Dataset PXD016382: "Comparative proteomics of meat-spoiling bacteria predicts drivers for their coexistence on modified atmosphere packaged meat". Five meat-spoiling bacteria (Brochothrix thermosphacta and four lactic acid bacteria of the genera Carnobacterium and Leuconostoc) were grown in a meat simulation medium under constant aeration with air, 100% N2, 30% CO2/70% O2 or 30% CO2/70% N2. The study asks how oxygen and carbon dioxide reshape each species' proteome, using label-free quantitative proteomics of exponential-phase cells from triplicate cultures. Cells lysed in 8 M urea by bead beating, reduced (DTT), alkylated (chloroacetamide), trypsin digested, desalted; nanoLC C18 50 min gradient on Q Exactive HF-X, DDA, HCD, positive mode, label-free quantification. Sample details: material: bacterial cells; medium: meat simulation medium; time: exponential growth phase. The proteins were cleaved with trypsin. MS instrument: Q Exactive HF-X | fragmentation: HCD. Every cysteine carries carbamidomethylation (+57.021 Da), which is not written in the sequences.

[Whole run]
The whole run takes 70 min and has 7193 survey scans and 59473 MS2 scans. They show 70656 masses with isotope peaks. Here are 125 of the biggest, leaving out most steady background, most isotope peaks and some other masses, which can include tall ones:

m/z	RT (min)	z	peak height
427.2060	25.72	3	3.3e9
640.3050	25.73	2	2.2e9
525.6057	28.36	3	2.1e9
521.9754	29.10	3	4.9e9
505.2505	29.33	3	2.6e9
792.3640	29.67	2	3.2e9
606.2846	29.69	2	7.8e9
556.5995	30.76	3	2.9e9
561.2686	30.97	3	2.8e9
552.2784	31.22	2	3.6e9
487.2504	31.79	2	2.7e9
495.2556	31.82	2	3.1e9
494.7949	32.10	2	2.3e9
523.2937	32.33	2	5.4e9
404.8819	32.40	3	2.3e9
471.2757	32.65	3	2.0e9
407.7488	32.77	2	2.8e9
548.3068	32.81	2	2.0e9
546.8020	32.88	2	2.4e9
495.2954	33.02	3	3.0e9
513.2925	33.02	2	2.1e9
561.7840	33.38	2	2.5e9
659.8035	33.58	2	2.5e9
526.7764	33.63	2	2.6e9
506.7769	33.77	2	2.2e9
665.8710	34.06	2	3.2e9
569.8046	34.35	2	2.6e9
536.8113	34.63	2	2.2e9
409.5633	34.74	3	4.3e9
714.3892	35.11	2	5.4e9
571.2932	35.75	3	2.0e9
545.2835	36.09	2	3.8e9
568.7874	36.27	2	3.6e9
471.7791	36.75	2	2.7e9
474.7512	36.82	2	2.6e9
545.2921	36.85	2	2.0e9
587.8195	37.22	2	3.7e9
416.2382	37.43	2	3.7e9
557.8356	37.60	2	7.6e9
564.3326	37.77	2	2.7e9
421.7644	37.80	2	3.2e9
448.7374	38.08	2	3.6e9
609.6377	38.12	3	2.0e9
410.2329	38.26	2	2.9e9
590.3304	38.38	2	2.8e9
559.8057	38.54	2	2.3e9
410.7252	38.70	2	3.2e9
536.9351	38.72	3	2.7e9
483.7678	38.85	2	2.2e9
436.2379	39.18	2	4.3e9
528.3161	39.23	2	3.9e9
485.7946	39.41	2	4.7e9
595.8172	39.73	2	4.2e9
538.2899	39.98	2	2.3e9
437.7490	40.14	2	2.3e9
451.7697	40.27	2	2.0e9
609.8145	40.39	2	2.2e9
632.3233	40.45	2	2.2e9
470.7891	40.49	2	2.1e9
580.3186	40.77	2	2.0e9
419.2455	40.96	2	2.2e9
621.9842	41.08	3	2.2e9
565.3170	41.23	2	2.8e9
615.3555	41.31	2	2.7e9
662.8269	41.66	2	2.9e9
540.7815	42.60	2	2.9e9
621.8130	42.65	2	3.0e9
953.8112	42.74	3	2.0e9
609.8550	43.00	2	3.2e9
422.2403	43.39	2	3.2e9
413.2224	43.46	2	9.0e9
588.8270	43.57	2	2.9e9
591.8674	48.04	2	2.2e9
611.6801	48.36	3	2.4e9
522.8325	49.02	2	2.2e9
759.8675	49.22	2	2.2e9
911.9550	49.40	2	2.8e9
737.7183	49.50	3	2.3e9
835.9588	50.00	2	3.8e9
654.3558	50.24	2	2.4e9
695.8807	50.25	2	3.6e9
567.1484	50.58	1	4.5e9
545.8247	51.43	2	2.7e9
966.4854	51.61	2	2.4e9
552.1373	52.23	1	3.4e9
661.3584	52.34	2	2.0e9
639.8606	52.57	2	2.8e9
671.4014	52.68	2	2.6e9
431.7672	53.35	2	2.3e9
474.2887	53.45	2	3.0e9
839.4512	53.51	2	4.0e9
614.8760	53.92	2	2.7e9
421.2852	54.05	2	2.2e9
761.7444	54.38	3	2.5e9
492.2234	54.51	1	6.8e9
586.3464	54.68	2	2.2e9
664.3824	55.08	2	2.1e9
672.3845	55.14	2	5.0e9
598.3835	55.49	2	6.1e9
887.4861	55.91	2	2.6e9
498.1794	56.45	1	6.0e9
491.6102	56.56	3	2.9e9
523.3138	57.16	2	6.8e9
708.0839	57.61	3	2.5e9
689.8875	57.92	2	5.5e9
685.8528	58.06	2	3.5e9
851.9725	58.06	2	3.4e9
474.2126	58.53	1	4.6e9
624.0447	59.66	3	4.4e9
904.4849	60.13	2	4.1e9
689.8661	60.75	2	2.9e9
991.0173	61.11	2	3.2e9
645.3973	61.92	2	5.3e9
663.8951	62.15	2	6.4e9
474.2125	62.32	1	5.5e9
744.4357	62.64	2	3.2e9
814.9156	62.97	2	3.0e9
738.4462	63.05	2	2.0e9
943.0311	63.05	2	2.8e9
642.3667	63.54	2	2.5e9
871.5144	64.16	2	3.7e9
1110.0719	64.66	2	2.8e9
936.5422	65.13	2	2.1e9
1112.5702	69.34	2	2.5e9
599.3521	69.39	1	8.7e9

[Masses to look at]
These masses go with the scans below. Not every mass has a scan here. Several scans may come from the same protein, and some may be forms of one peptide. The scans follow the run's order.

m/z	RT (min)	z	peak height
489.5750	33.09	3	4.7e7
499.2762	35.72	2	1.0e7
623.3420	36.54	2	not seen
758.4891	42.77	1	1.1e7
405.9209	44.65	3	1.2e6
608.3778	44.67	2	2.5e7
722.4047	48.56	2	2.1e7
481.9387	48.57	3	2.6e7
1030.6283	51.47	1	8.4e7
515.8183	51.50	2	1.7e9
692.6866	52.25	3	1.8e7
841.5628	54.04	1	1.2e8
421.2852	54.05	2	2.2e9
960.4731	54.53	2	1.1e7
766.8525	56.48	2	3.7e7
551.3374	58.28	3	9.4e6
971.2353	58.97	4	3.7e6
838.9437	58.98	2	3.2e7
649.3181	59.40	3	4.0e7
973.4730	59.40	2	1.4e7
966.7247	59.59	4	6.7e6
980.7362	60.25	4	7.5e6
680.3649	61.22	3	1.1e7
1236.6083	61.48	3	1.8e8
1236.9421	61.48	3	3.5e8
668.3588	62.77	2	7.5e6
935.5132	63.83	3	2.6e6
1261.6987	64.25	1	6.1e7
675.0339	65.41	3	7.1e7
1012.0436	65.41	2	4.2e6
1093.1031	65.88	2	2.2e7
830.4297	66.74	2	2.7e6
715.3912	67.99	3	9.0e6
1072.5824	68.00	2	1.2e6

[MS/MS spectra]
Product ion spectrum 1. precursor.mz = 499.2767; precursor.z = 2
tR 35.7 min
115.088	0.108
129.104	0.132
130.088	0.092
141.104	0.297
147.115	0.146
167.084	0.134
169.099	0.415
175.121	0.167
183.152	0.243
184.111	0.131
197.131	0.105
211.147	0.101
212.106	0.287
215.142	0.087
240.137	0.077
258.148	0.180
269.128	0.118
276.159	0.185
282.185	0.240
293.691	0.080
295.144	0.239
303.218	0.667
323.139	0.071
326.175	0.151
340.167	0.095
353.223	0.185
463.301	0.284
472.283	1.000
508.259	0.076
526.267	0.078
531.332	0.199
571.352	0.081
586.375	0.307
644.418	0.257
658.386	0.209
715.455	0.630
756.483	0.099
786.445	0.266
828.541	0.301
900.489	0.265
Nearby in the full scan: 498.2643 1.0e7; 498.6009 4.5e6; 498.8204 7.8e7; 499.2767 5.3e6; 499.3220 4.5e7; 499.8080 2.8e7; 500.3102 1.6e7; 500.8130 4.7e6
Possible identities:
* PNGASVPVEK: firm, 99%
Fragment assignments: y1 147.115; y2 276.159; y4 472.283; y5 571.352; y6 658.386; y8 786.445; y9 900.489; b2 212.106; b3 269.128; b4 340.167; b6 526.267; y1-H2O 129.104; y1-NH3 130.088; y2-H2O 258.148; b4-NH3 323.139; b6-H2O 508.259; a2 184.111; int. PVE 326.175

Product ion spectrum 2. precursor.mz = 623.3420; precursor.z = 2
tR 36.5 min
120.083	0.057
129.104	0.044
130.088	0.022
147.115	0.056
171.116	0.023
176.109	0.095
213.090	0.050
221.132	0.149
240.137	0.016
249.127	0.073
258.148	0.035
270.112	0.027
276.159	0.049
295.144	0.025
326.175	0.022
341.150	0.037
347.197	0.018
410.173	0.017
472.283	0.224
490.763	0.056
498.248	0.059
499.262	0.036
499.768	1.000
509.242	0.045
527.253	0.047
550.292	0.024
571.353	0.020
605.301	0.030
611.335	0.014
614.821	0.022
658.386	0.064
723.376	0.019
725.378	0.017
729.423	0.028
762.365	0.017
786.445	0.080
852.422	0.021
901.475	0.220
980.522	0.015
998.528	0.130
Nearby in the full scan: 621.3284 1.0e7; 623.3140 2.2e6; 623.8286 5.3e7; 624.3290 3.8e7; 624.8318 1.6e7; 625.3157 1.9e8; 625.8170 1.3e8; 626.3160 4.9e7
Relative to scan 1, the neutral mass is about 248.13 Da heavier. Recurring here: that scan's y1, y2, y4, y5, y6 and y8.
Possible identities:
* FTPNGASVPVEK: good, 90%
Fragment assignments: y1 147.115; y2 276.159; y4 472.283; y5 571.353; y6 658.386; y7 729.423; y8 786.445; b2 249.127; y1-H2O 129.104; y1-NH3 130.088; y2-H2O 258.148; y10-NH3 980.522; y10-NH3++ 490.763; a2 221.132; precursor-NH3++ 614.821; int. PVE 326.175; imm(F) 120.083

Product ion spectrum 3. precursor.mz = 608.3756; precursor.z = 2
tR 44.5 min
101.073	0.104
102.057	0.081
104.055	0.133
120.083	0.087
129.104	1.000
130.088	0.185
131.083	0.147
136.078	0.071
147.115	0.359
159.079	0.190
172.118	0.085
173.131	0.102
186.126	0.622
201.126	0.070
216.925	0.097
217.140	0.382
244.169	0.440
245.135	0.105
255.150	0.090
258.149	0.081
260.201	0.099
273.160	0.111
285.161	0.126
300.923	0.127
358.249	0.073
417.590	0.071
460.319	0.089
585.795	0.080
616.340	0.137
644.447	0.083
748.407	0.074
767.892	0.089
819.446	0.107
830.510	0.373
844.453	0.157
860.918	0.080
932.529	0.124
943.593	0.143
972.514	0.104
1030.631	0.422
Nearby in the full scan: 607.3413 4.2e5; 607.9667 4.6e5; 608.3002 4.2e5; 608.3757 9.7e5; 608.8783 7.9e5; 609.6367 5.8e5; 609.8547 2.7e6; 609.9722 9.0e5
Possible identities:
* GKSIGEAISILK: firm, 99%
Fragment assignments: y1 147.115; y2 260.201; y4 460.319; y6 644.447; y8 830.510; y9 943.593; y10 1030.631; b2 186.126; b3 273.160; y1-H2O 129.104; y1-NH3 130.088; b3-H2O 255.150; int. SIG 258.149; imm(E) 102.057

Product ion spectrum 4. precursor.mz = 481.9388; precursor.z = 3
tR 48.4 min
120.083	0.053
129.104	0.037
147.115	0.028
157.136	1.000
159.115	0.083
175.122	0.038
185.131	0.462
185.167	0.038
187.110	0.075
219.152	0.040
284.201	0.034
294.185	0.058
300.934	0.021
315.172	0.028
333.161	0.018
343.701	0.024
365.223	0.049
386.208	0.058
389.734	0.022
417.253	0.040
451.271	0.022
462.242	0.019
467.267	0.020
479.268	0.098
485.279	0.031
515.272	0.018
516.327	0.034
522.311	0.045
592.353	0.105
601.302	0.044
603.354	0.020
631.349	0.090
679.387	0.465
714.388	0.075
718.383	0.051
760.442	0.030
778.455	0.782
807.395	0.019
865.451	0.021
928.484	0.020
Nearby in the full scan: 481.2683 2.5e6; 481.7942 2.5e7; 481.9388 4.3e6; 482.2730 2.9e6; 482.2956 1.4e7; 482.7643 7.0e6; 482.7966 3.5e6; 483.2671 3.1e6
Possible identities:
* SVREELVDVIER: good, 90%
Fragment assignments: y1 175.122; y3 417.253; y5 631.349; b2 187.110; b5 601.302; b6 714.388; b8 928.484; a2 159.115
Likely interfering peptide: AIVSINAFK, 2+, precursor 481.80. Ions: y1 147.115; b2 185.131; b3 284.201; y2 294.185; y3 365.223; y4 479.268; y5 592.353; y6 679.387; y7 778.455

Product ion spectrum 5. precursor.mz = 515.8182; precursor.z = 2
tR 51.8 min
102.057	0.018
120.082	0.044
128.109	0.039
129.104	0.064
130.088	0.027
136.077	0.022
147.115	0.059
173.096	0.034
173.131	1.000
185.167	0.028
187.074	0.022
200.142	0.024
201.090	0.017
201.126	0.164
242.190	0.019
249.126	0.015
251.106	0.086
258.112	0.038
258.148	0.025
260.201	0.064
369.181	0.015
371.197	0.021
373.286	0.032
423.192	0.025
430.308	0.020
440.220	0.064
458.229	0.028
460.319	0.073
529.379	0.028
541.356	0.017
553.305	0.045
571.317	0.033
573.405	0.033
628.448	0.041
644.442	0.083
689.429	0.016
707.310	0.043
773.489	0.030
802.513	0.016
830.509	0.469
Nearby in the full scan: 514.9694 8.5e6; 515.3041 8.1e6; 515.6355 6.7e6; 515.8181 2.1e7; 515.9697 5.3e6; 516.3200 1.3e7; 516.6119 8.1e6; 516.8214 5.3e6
Compared with scan 3, the neutral mass is about 185.11 Da lighter. The peaks in common include that scan's y1, y2, y4, y6 and y8.
Possible identities:
* SIGEAISILK: firm, 99%
Fragment assignments: y1 147.115; y2 260.201; y3 373.286; y4 460.319; y5 573.405; y6 644.442; y7 773.489; y8 830.509; b2 201.126; b3 258.148; b5 458.229; b6 571.317; y1-H2O 129.104; y1-NH3 130.088; y2-H2O 242.190; b4-H2O 369.181; b5-H2O 440.220; b6-H2O 553.305; a2 173.131; int. EA-CO 173.096; int. GE 187.074; int. EA 201.090; int. GEA 258.112; int. IGEA 371.197; imm(E) 102.057

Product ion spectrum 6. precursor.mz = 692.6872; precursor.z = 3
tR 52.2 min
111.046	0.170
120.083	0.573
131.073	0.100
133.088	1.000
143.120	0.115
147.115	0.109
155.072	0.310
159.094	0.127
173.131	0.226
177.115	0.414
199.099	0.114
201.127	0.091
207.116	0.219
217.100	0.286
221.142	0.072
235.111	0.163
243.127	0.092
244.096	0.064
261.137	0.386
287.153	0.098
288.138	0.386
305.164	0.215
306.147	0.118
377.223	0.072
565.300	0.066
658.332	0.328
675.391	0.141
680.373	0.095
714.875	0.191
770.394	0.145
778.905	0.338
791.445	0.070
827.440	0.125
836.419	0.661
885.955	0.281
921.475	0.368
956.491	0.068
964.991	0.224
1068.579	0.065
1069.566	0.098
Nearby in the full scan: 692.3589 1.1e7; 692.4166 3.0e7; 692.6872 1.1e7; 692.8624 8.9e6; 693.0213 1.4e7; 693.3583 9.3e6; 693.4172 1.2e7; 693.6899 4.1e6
Possible identities:
* FSAVDQLGEATTTYFNRR: good, 90%
Fragment assignments: y9++ 565.300; y11++ 658.332; y12++ 714.875; y13++ 778.905; y14++ 836.419; y15++ 885.955; y16++ 921.475; y17++ 964.991; b2 235.111; b3 306.147; y13-NH3++ 770.394; b2-H2O 217.100; b3-H2O 288.138; a2 207.116; int. DQ 244.096; imm(F) 120.083

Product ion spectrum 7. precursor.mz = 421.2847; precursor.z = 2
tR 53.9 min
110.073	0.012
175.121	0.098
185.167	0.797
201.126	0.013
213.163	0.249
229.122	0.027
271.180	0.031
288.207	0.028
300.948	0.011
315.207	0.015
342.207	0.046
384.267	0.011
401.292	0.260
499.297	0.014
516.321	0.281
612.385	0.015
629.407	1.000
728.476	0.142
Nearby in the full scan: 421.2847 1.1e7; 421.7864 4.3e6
Possible identities:
* LVIDLIR: firm, 99%
Fragment assignments: y1 175.121; y2 288.207; y3 401.292; y4 516.321; y5 629.407; y5++ 315.207; y6 728.476; b2 213.163; y2-NH3 271.180; y3-NH3 384.267; y4-NH3 499.297; y5-NH3 612.385; a2 185.167; int. ID-CO 201.126; int. ID 229.122; int. IDL 342.207

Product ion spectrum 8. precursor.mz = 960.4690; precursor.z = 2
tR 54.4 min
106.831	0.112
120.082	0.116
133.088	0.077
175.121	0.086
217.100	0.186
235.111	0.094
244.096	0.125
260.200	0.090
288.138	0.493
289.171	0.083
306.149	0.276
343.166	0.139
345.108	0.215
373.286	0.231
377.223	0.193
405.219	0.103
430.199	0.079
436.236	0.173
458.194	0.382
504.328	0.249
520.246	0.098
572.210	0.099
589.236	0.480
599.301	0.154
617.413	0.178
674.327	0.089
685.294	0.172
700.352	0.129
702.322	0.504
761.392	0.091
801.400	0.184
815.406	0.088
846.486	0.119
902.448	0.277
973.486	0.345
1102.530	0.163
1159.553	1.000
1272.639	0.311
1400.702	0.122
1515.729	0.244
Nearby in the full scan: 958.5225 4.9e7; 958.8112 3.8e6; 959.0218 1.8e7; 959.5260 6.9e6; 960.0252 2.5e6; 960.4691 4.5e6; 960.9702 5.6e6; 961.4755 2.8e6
Possible identities:
* FSAVDQLGEATTTYFNR: good, 90%
Fragment assignments: y1 175.121; y3 436.236; y4 599.301; y5 700.352; y6 801.400; y7 902.448; y8 973.486; y9 1102.530; y10 1159.553; y11 1272.639; y12 1400.702; y13 1515.729; b2 235.111; b3 306.149; b4 405.219; b5 520.246; b7 761.392; b2-H2O 217.100; b3-H2O 288.138; a4 377.223; int. DQ 244.096; int. VDQ 343.166; imm(F) 120.082

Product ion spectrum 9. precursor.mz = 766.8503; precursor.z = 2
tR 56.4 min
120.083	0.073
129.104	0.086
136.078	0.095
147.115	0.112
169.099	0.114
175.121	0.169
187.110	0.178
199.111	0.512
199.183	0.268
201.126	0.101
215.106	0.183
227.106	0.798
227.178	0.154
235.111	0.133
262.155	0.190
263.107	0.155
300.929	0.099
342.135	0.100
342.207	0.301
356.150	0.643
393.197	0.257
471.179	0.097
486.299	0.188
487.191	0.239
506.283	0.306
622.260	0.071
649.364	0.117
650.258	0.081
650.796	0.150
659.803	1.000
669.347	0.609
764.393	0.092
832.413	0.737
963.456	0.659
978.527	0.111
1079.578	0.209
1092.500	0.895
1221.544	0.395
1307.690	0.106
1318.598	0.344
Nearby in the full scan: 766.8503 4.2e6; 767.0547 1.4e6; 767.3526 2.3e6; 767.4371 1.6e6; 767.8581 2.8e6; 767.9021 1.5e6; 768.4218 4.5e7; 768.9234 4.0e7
Possible identities:
* VDPEEMYYLMSR: firm, 99%
Fragment assignments: y1 175.121; y2 262.155; y3 393.197; y4 506.283; y5 669.347; y6 832.413; y7 963.456; y8 1092.500; y9 1221.544; y10 1318.598; y10++ 659.803; b2 215.106; y10-H2O++ 650.796; a2 187.110; int. PE-CO 199.111; int. PE 227.106; int. DPE 342.135; int. PEE 356.150; int. DPEE 471.179; int. PEEM 487.191; int. PEEMY 650.258; imm(Y) 136.078
Likely interfering peptide: LLDITTIDYPIEK, 2+, precursor 767.44. Ions: y1 147.115; b2 227.178; b3 342.207; y4 486.299; y5 649.364; y6 764.393; y8 978.527; y9 1079.578; y11 1307.690

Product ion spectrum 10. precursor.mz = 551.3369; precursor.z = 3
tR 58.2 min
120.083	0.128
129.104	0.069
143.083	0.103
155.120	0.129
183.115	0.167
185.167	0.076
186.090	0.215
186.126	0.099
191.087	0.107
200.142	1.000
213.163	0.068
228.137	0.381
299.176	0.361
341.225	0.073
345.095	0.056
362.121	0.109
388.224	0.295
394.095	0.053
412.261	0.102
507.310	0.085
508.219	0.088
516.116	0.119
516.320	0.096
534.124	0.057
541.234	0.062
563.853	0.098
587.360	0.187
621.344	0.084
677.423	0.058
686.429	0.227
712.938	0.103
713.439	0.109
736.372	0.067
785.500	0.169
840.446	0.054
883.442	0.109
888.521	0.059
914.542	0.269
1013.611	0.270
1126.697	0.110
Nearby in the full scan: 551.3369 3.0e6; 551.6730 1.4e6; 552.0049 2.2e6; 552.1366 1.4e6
Possible identities:
* NLANIIVEVVAKPGSK: firm, 98%
Fragment assignments: y4 388.224; y5 516.320; y6 587.360; y7 686.429; y8 785.500; y9 914.542; y10 1013.611; y10++ 507.310; y11 1126.697; y11++ 563.853; y13++ 677.423; y14++ 712.938; b2 228.137; b3 299.176; y1-H2O 129.104; a2 200.142; int. IV-CO 185.167; int. AN 186.090; int. IV 213.163; int. NII 341.225; int. LANI 412.261; y14++ iso1 713.439

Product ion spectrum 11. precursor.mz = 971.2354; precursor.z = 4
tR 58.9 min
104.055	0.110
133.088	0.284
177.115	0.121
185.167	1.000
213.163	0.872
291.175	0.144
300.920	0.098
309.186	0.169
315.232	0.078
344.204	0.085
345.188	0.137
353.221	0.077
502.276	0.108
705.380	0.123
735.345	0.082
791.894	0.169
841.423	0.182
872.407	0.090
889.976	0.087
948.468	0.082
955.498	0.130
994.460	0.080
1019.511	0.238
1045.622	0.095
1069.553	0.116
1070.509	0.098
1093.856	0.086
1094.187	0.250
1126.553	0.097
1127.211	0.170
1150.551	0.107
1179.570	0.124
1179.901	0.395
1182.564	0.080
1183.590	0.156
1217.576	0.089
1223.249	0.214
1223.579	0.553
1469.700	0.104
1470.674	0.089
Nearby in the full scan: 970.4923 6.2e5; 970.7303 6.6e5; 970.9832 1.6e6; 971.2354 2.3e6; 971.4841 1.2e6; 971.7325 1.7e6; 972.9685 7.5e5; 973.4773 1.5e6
Possible identities:
* VLMSAVANAEHNYDLDVENLVISEAYANEGPTM[+15.9949]KR as its M+2 isotope: fair, 75%
* VLMSAVANAEHNYDLDVEN[+0.9840]LVISEAYANEGPTM[+15.9949]KR as its M+1 isotope: speculative, 10%
Deamidation and a 13C precursor both add about 1 Da.
Fragment assignments, assuming the first: y6 705.380; y8 948.468; y9 1019.511; y10 1182.564; y13 1469.700; y13++ 735.345; y14++ 791.894; y15++ 841.423; y20++ 1126.553; y29+++ 1093.856; y31+++ 1150.551; y32+++ 1179.570; y33+++ 1223.249; b2 213.163; b3 344.204; b5 502.276; b16++ 872.407; a2 185.167; imm(M) 104.055; y29+++ iso1 1094.187; y32+++ iso1 1179.901; y33+++ iso1 1223.579

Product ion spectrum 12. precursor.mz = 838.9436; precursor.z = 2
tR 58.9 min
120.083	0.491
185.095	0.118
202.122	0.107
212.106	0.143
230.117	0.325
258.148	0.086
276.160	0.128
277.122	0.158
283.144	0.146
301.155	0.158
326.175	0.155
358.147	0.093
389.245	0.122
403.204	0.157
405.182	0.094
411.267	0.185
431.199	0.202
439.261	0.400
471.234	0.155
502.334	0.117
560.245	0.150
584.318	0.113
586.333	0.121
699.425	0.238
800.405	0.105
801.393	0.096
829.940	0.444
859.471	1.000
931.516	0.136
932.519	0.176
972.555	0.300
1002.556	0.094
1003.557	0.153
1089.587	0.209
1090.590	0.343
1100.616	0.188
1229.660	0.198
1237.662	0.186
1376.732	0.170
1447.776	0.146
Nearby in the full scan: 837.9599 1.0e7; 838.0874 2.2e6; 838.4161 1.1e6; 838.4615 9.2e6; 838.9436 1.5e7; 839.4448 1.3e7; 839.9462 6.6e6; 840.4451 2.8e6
Possible identities:
* QTAFEQLPMELIEK: firm, 99%
Fragment assignments: y2 276.160; y3 389.245; y4 502.334; y7 859.471; y8 972.555; y9 1100.616; y10 1229.660; y11 1376.732; y12 1447.776; b2 230.117; b3 301.155; y2-H2O 258.148; b2-H2O 212.106; b3-H2O 283.144; b4-NH3 431.199; b5-NH3 560.245; b7-H2O 800.405; b7-NH3 801.393; a2 202.122; precursor-H2O++ 829.940; int. FE 277.122; int. PME 358.147; int. FEQ 405.182; int. LPME 471.234; int. PMELI 584.318; imm(F) 120.083

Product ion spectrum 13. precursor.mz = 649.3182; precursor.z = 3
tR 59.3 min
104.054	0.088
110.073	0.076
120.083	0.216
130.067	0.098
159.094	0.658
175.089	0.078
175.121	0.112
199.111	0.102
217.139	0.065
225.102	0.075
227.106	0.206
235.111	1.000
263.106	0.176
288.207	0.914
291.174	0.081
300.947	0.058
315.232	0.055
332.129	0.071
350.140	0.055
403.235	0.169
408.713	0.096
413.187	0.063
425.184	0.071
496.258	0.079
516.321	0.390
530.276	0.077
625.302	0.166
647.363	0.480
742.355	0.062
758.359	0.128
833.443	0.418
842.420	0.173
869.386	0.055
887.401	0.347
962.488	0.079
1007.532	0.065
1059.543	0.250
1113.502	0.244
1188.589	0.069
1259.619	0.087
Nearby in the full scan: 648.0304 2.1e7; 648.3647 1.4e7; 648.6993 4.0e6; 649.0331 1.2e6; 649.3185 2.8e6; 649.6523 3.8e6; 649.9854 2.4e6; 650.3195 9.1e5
Possible identities:
* DFSLSHAEPEWMLDLR: firm, 99%
Fragment assignments: y1 175.121; y2 288.207; y3 403.235; y4 516.321; y5 647.363; y6 833.443; y7 962.488; y8 1059.543; y8++ 530.276; y9 1188.589; y10 1259.619; y14++ 842.420; b2 263.106; b3 350.140; b7 758.359; b8 887.401; b10 1113.502; y6-NH3++ 408.713; b3-H2O 332.129; b8-H2O 869.386; a2 235.111; int. EP-CO 199.111; int. SH 225.102; int. EP 227.106; int. PEW 413.187; int. SHAE 425.184; imm(M) 104.054; imm(H) 110.073; imm(F) 120.083; imm(W) 159.094

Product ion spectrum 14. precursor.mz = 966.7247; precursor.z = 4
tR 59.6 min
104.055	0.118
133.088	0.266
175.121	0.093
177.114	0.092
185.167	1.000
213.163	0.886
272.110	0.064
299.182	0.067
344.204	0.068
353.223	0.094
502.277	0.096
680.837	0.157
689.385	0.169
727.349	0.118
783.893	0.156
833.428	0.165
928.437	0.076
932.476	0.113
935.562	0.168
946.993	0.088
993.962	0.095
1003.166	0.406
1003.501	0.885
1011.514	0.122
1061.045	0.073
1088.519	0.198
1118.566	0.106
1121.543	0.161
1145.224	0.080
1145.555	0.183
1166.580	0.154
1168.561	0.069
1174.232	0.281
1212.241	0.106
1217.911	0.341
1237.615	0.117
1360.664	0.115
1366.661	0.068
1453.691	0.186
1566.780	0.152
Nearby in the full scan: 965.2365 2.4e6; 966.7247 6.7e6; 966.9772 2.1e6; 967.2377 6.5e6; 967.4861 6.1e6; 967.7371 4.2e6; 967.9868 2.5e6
Possible identities:
* VLMSAVANAEHNYDLDVENLVISEAYANEGPTMKR: good, 90%
Fragment assignments: y1 175.121; y6 689.385; y8 932.476; y9 1003.501; y10 1166.580; y12 1366.661; y13 1453.691; y13++ 727.349; y14 1566.780; y14++ 783.893; y15++ 833.428; y17++ 946.993; y18++ 1011.514; y19++ 1061.045; y20++ 1118.566; y29+++ 1088.519; y30+++ 1121.543; y31+++ 1145.224; y32+++ 1174.232; y33+++ 1217.911; b2 213.163; b3 344.204; b5 502.277; b12 1237.615; a2 185.167; imm(M) 104.055; y31+++ iso1 1145.555

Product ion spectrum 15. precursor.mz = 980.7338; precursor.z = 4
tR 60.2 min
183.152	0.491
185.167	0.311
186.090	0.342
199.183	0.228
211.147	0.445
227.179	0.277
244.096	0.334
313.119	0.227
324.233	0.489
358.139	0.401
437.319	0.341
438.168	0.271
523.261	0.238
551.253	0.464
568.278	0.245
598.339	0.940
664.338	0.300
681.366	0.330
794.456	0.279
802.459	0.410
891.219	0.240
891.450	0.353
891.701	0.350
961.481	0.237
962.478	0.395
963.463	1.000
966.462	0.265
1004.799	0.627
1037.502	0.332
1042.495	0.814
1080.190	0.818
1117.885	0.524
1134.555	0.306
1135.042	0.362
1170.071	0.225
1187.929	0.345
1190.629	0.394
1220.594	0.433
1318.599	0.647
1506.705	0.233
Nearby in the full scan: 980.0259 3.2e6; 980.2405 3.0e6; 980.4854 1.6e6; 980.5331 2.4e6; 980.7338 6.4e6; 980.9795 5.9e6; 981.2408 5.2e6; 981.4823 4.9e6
Possible identities:
* GDANPILLIDENDVTAGHAASVGRVDPEEMYYLMSR as its M+1 isotope: fair, 80%
* GDANPILLIDEN[+0.9840]DVTAGHAASVGRVDPEEMYYLMSR: speculative, 5%
Deamidation and a 13C precursor both add about 1 Da.
Fragment assignments, assuming the first: y7 963.463; y10 1318.599; y16++ 966.462; y18++ 1037.502; y20++ 1134.555; y21++ 1170.071; y22++ 1220.594; y27++ 1506.705; y27+++ 1004.799; y28+++ 1042.495; y29+++ 1080.190; y30+++ 1117.885; y32+++ 1187.929; b3 244.096; b4 358.139; b6 568.278; b7 681.366; b8 794.456; b5-NH3 438.168; b6-NH3 551.253; b7-NH3 664.338; int. PI-CO 183.152; int. AN 186.090; int. IL-CO 199.183; int. PI 211.147; int. IL 227.179; int. PIL 324.233; int. PILL 437.319

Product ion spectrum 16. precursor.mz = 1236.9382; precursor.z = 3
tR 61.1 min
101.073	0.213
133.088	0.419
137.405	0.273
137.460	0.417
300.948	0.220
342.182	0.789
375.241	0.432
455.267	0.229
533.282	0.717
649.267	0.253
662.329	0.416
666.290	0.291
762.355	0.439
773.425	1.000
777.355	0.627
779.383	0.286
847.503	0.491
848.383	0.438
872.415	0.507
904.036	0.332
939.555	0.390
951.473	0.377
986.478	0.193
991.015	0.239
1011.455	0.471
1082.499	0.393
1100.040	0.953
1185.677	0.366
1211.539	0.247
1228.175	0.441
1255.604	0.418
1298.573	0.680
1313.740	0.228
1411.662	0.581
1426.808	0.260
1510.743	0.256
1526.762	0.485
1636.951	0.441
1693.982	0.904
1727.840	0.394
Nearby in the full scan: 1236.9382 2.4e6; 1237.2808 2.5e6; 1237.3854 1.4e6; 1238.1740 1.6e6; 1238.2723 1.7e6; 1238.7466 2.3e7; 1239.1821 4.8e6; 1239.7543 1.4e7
Possible identities:
* VLMSAVANAEHNYDLDVENLVISEAYAN[+0.9840]EGPTMK: good, 90%
Fragment assignments: y5 533.282; y6 662.329; y7 777.355; y8 848.383; y9 1011.455; y10 1082.499; y11 1211.539; y12 1298.573; y13 1411.662; y14 1510.743; b16++ 872.415; b18++ 986.478; b20++ 1100.040

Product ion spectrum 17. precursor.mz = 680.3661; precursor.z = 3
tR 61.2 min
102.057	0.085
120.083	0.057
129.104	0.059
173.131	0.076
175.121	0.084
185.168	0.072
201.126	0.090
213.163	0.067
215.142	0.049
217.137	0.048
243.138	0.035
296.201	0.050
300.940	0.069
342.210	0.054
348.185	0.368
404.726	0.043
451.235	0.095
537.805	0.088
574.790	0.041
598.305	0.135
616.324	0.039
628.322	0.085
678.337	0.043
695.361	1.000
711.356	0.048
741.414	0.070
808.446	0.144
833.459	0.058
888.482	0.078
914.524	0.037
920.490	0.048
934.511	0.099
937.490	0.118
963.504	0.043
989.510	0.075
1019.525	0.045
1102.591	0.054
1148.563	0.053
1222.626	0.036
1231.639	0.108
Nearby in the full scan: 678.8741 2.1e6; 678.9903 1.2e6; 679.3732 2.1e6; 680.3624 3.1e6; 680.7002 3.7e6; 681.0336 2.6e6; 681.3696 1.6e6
Possible identities:
* LSM[+15.9949]LDKIDGLELPFFER: firm, 99%
Fragment assignments: y1 175.121; y3 451.235; y4 598.305; y5 695.361; y5++ 348.185; y6 808.446; y6++ 404.726; y7 937.490; y10 1222.626; y16++ 963.504; b2 201.126; b9 989.510; b10 1102.591; b11 1231.639; b11++ 616.324; y5-NH3 678.337; a2 173.131; int. LE-CO 215.142; int. LE 243.138; imm(E) 102.057; imm(F) 120.083

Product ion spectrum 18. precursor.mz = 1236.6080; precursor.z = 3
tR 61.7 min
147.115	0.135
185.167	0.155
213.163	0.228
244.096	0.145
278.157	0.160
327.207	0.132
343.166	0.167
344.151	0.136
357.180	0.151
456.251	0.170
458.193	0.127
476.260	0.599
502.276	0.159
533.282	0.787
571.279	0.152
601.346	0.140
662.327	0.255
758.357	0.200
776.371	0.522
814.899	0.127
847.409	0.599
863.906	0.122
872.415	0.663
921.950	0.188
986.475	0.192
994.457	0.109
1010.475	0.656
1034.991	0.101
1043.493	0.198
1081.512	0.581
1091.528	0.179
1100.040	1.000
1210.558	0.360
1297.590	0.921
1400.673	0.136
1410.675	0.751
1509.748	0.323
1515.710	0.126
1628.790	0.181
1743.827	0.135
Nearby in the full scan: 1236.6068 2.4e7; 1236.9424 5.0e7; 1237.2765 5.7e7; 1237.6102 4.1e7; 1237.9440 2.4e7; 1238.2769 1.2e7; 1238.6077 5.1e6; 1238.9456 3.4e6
Against scan 16, this peptide measures about 0.99 Da lighter. Shared peaks include scan 16's b16++, b18++, b20++, y5 and y6. Shifted by that mass: that scan's y7 to 776.371, y8 to 847.409, y9 to 1010.475, y10 to 1081.512, y11 to 1210.558.
Possible identities:
* VLMSAVANAEHNYDLDVENLVISEAYANEGPTMK: firm, 99%
Fragment assignments: y1 147.115; y2 278.157; y4 476.260; y5 533.282; y6 662.327; y7 776.371; y8 847.409; y9 1010.475; y10 1081.512; y11 1210.558; y12 1297.590; y13 1410.675; y14 1509.748; b2 213.163; b5 502.276; b6 601.346; b13 1400.673; b14 1515.710; b14++ 758.357; b15 1628.790; b15++ 814.899; b16 1743.827; b16++ 872.415; b17++ 921.950; b18++ 986.475; b19++ 1043.493; b20++ 1100.040; b16-NH3++ 863.906; b19-NH3++ 1034.991; b20-NH3++ 1091.528; a2 185.167; int. EN 244.096; int. NLV 327.207; int. VEN 343.166; int. DLD 344.151; int. ENL 357.180; int. VENL 456.251; int. DVEN 458.193

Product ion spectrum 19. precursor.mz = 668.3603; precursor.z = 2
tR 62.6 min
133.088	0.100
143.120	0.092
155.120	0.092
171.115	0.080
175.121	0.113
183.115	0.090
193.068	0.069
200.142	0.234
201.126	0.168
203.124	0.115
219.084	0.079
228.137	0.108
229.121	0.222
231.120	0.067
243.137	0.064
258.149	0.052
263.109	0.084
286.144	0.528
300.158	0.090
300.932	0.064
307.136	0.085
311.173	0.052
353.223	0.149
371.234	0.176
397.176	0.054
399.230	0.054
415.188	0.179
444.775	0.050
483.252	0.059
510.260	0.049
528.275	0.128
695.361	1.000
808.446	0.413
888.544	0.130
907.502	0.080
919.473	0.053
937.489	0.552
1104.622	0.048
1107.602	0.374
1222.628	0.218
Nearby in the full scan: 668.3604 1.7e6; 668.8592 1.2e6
Against scan 17, the neutral mass is about 703.37 Da lighter. The peaks in common include scan 17's y1, y5, y6, y7 and y10. Shifted by that mass: that scan's b9 to 286.144 (b3 here), b10 to 399.230 (b4 here), b11 to 528.275 (b5 here).
Possible identities:
* IDGLELPFFER: firm, 99%
Fragment assignments: y1 175.121; y5 695.361; y6 808.446; y7 937.489; y9 1107.602; y10 1222.628; b2 229.121; b3 286.144; b4 399.230; b5 528.275; y7-H2O 919.473; b5-H2O 510.260; a2 201.126; a3 258.149; a4 371.234; int. GL-CO 143.120; int. GL 171.115; int. LE 243.137; int. GLE 300.158; int. DGLE 415.188

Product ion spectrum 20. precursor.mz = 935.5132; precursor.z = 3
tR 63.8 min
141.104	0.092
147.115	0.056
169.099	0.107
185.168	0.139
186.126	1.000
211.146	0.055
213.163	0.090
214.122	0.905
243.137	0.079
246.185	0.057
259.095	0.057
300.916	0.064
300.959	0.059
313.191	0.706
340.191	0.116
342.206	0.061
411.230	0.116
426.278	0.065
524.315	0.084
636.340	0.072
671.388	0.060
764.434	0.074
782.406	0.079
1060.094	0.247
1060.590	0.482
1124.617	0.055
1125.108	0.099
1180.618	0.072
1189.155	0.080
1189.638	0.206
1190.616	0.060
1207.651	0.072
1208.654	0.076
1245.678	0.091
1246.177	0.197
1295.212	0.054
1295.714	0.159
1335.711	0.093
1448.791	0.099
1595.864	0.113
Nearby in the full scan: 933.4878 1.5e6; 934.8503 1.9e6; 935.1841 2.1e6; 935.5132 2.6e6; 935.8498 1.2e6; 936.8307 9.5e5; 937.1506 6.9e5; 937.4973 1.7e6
Possible identities:
* NVVIEEPLEALFIQNSEIKENFVK as its M+2 isotope: firm, 98%
Fragment assignments: y1 147.115; y2 246.185; y5 636.340; y6 764.434; y11 1335.711; y12 1448.791; y18++ 1060.094; y19++ 1124.617; y21++ 1245.678; y22++ 1295.212; b2 214.122; b3 313.191; b4 426.278; y10-H2O 1189.638; y10-NH3 1190.616; y20-NH3++ 1180.618; a2 186.126; int. VI-CO 185.168; int. PL 211.146; int. VI 213.163; int. IE 243.137; int. EE 259.095; int. EPL 340.191; int. VIE 342.206; int. PLEA 411.230; int. PLEAL 524.315; int. PLEALF 671.388; y18++ iso1 1060.590; y21++ iso1 1246.177; y22++ iso1 1295.714

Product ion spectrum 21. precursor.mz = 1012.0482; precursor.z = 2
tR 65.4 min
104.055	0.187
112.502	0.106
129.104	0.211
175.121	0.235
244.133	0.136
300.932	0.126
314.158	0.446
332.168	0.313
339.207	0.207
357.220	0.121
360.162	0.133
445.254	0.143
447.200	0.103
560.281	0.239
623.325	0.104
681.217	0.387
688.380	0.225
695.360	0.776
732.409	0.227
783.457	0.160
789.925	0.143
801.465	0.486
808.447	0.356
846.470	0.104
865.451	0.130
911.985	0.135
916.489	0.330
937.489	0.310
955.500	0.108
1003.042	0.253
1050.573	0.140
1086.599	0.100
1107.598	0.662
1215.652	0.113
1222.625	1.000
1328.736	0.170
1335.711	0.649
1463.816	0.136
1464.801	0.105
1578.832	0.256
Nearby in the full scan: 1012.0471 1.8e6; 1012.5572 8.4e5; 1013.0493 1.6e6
Compared with scan 17, this peptide measures about 15.99 Da lighter. Recurring here: that scan's y1, y5, y6, y7 and y10. Shifted by that mass, divided by the ion's charge: that scan's b10 to 1086.599, b11 to 1215.652, y16++ to 955.500.
Possible identities:
* LSMLDKIDGLELPFFER: firm, 99%
Fragment assignments: y1 175.121; y5 695.360; y6 808.447; y7 937.489; y8 1050.573; y9 1107.598; y10 1222.625; y11 1335.711; y12 1463.816; y12++ 732.409; y13 1578.832; y13++ 789.925; y14++ 846.470; y15++ 911.985; y16++ 955.500; b3 332.168; b4 445.254; b5 560.281; b6 688.380; b7 801.465; b8 916.489; b10 1086.599; b11 1215.652; b12 1328.736; b3-H2O 314.158; b7-H2O 783.457; precursor-H2O++ 1003.042; int. DK 244.133; int. LDK 357.220; int. MLD 360.162; int. SMLD 447.200; imm(M) 104.055

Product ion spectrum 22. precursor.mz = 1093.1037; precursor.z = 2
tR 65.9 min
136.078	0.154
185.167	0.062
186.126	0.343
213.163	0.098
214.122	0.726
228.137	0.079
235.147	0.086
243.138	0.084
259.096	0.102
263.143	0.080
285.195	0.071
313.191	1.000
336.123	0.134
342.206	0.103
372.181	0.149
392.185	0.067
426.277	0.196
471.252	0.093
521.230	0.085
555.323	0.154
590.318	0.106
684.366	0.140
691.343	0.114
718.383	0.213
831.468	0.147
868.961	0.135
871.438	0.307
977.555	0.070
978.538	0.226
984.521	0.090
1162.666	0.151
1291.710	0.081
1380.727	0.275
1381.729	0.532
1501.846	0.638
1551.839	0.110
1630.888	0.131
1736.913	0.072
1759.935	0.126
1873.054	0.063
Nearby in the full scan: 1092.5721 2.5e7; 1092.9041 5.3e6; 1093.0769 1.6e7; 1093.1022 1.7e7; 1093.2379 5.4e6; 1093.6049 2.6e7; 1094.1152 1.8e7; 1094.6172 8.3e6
Possible identities:
* NVVIEEPLEALFIQNSEIK: firm, 99%
Fragment assignments: y5 590.318; y6 718.383; y7 831.468; y8 978.538; y10 1162.666; y11 1291.710; y13 1501.846; y14 1630.888; y15 1759.935; b2 214.122; b3 313.191; b4 426.277; b5 555.323; b6 684.366; a2 186.126; a3 285.195; int. VI-CO 185.167; int. VI 213.163; int. IE 243.138; int. EE 259.096; int. VIE 342.206; int. IEE 372.181; int. VIEE 471.252

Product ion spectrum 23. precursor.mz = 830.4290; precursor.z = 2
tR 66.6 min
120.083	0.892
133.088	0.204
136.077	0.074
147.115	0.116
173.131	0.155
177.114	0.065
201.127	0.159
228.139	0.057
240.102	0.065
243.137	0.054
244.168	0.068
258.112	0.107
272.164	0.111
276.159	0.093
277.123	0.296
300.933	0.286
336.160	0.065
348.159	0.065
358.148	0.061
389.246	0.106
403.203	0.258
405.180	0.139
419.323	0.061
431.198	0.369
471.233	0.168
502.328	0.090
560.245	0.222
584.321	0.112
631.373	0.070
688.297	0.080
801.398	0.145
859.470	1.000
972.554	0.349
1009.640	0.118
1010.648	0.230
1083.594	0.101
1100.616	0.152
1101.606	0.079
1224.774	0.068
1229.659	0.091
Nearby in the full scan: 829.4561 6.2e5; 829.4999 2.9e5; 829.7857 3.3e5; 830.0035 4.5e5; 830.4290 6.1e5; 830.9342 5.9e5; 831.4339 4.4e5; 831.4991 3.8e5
Compared with scan 12, this peptide measures about 17.03 Da lighter. The peaks in common include that scan's y2, y3, y4, y7, y8, y9 and y10.
Possible identities:
* [-17.0265]-QTAFEQLPMELIEK: firm, 99%
Fragment assignments: y1 147.115; y2 276.159; y3 389.246; y4 502.328; y5 631.373; y7 859.470; y8 972.554; y9 1100.616; y10 1229.659; b4 431.198; b5 560.245; b6 688.297; y9-NH3 1083.594; a4 403.203; int. EQ-H2O 240.102; int. EL 243.137; int. EQ 258.112; int. FE 277.123; int. AFE 348.159; int. PME 358.148; int. FEQ 405.180; int. LPME 471.233; int. PMELI 584.321; imm(F) 120.083

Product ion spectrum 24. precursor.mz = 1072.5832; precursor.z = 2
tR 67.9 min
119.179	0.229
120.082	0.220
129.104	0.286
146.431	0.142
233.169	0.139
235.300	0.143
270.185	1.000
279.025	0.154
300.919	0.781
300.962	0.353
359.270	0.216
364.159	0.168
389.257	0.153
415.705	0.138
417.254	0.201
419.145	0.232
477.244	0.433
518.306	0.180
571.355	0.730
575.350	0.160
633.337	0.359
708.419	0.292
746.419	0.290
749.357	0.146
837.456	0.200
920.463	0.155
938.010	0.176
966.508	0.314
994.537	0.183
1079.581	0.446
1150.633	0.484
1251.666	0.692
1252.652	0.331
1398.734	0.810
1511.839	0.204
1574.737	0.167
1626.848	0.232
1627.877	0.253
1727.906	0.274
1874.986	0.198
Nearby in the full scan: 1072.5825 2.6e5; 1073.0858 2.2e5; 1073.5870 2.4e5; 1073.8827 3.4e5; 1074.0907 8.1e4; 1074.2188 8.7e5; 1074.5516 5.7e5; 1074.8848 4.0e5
Possible identities:
* GVIFTDIFTALEEHPDLVK: firm, 99%
Fragment assignments: y3 359.270; y5 571.355; y6 708.419; y7 837.456; y8 966.508; y9 1079.581; y10 1150.633; y11 1251.666; y12 1398.734; y13 1511.839; y14 1626.848; y15 1727.906; y16 1874.986; y16++ 938.010; b3 270.185; b4 417.254; b5 518.306; b6 633.337; b7 746.419; b9 994.537; a2 129.104; a4 389.257; imm(F) 120.082

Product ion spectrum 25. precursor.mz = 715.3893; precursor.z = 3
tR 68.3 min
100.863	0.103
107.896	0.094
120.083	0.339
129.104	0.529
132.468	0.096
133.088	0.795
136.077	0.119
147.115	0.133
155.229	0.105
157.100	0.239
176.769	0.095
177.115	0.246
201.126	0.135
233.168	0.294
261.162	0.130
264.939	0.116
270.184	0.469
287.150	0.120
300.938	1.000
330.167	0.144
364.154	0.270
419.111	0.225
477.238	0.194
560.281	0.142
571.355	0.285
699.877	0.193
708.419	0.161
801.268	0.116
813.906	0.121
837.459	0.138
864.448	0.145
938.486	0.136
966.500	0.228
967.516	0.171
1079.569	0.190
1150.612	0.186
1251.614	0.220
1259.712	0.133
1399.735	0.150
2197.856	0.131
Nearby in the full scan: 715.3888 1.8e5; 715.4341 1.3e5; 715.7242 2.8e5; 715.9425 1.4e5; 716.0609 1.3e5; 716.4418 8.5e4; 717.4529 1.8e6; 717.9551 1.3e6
Same neutral mass as scan 24, at another charge and at about the same time. Shared peaks include scan 24's b3, y5, y6, y7, y8, y9 and y10.
Possible identities:
* GVIFTDIFTALEEHPDLVK: firm, 99%
Fragment assignments: y1 147.115; y5 571.355; y6 708.419; y7 837.459; y8 966.500; y9 1079.569; y10 1150.612; y12++ 699.877; y15++ 864.448; b2 157.100; b3 270.184; a2 129.104; int. TDI 330.167; int. FTD 364.154; int. IFTD 477.238; imm(F) 120.083

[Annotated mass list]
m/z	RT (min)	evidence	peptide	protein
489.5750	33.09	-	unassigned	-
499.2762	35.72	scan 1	PNGASVPVEK	rplV
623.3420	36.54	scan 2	FTPNGASVPVEK	rplV
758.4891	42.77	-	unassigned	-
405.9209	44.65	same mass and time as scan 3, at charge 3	GKSIGEAISILK	rplV
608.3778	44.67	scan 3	GKSIGEAISILK	rplV
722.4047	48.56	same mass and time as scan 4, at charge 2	SVREELVDVIER	sufD
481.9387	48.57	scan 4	SVREELVDVIER	sufD
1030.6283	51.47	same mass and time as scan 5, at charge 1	SIGEAISILK	rplV
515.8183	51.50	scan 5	SIGEAISILK	rplV
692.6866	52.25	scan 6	FSAVDQLGEATTTYFNRR	sufD
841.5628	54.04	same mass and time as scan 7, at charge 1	LVIDLIR	rplV
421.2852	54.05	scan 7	LVIDLIR	rplV
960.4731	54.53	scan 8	FSAVDQLGEATTTYFNR	sufD
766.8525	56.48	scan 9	VDPEEMYYLMSR	sufD
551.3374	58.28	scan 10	NLANIIVEVVAKPGSK	sufD
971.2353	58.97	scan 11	VLMSAVANAEHNYDLDVENLVISEAYANEGPTM[+15.9949]KR as its M+2 isotope (uncertain)	rplV
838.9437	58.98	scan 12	QTAFEQLPMELIEK	sufD
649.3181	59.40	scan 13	DFSLSHAEPEWMLDLR	sufD
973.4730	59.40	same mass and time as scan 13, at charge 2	DFSLSHAEPEWMLDLR	sufD
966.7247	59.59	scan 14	VLMSAVANAEHNYDLDVENLVISEAYANEGPTMKR	rplV
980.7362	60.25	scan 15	GDANPILLIDENDVTAGHAASVGRVDPEEMYYLMSR as its M+1 isotope (uncertain)	sufD
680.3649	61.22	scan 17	LSM[+15.9949]LDKIDGLELPFFER	sufD
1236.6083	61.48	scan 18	VLMSAVANAEHNYDLDVENLVISEAYANEGPTMK	rplV
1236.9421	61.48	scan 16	VLMSAVANAEHNYDLDVENLVISEAYAN[+0.9840]EGPTMK	rplV
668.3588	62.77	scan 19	IDGLELPFFER	sufD
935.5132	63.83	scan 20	NVVIEEPLEALFIQNSEIKENFVK as its M+2 isotope	sufD
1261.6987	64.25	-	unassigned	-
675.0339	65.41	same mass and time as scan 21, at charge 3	LSMLDKIDGLELPFFER	sufD
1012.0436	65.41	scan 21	LSMLDKIDGLELPFFER	sufD
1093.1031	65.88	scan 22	NVVIEEPLEALFIQNSEIK	sufD
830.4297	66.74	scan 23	[-17.0265]-QTAFEQLPMELIEK	sufD
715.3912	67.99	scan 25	GVIFTDIFTALEEHPDLVK	sufD
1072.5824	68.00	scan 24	GVIFTDIFTALEEHPDLVK	sufD

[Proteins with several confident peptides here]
- Scans 1, 2, 3, 5, 7, 11, 14, 16 and 18: 7 peptides of Large ribosomal subunit protein uL22 (rplV, A0A2R7ZTU6). These scans cover residues 24-89 of its 118 residues.
- Scans 4, 6, 8, 9, 10, 12, 13, 15, 17, 19, 20, 21, 22, 23, 24 and 25: 13 peptides of Fe-S cluster assembly protein SufD (sufD, A0A5F0MEG0). These scans cover residues 15-47, 90-122, 156-179, 205-220, 223-240, 351-386 and 413-424 of its 428 residues.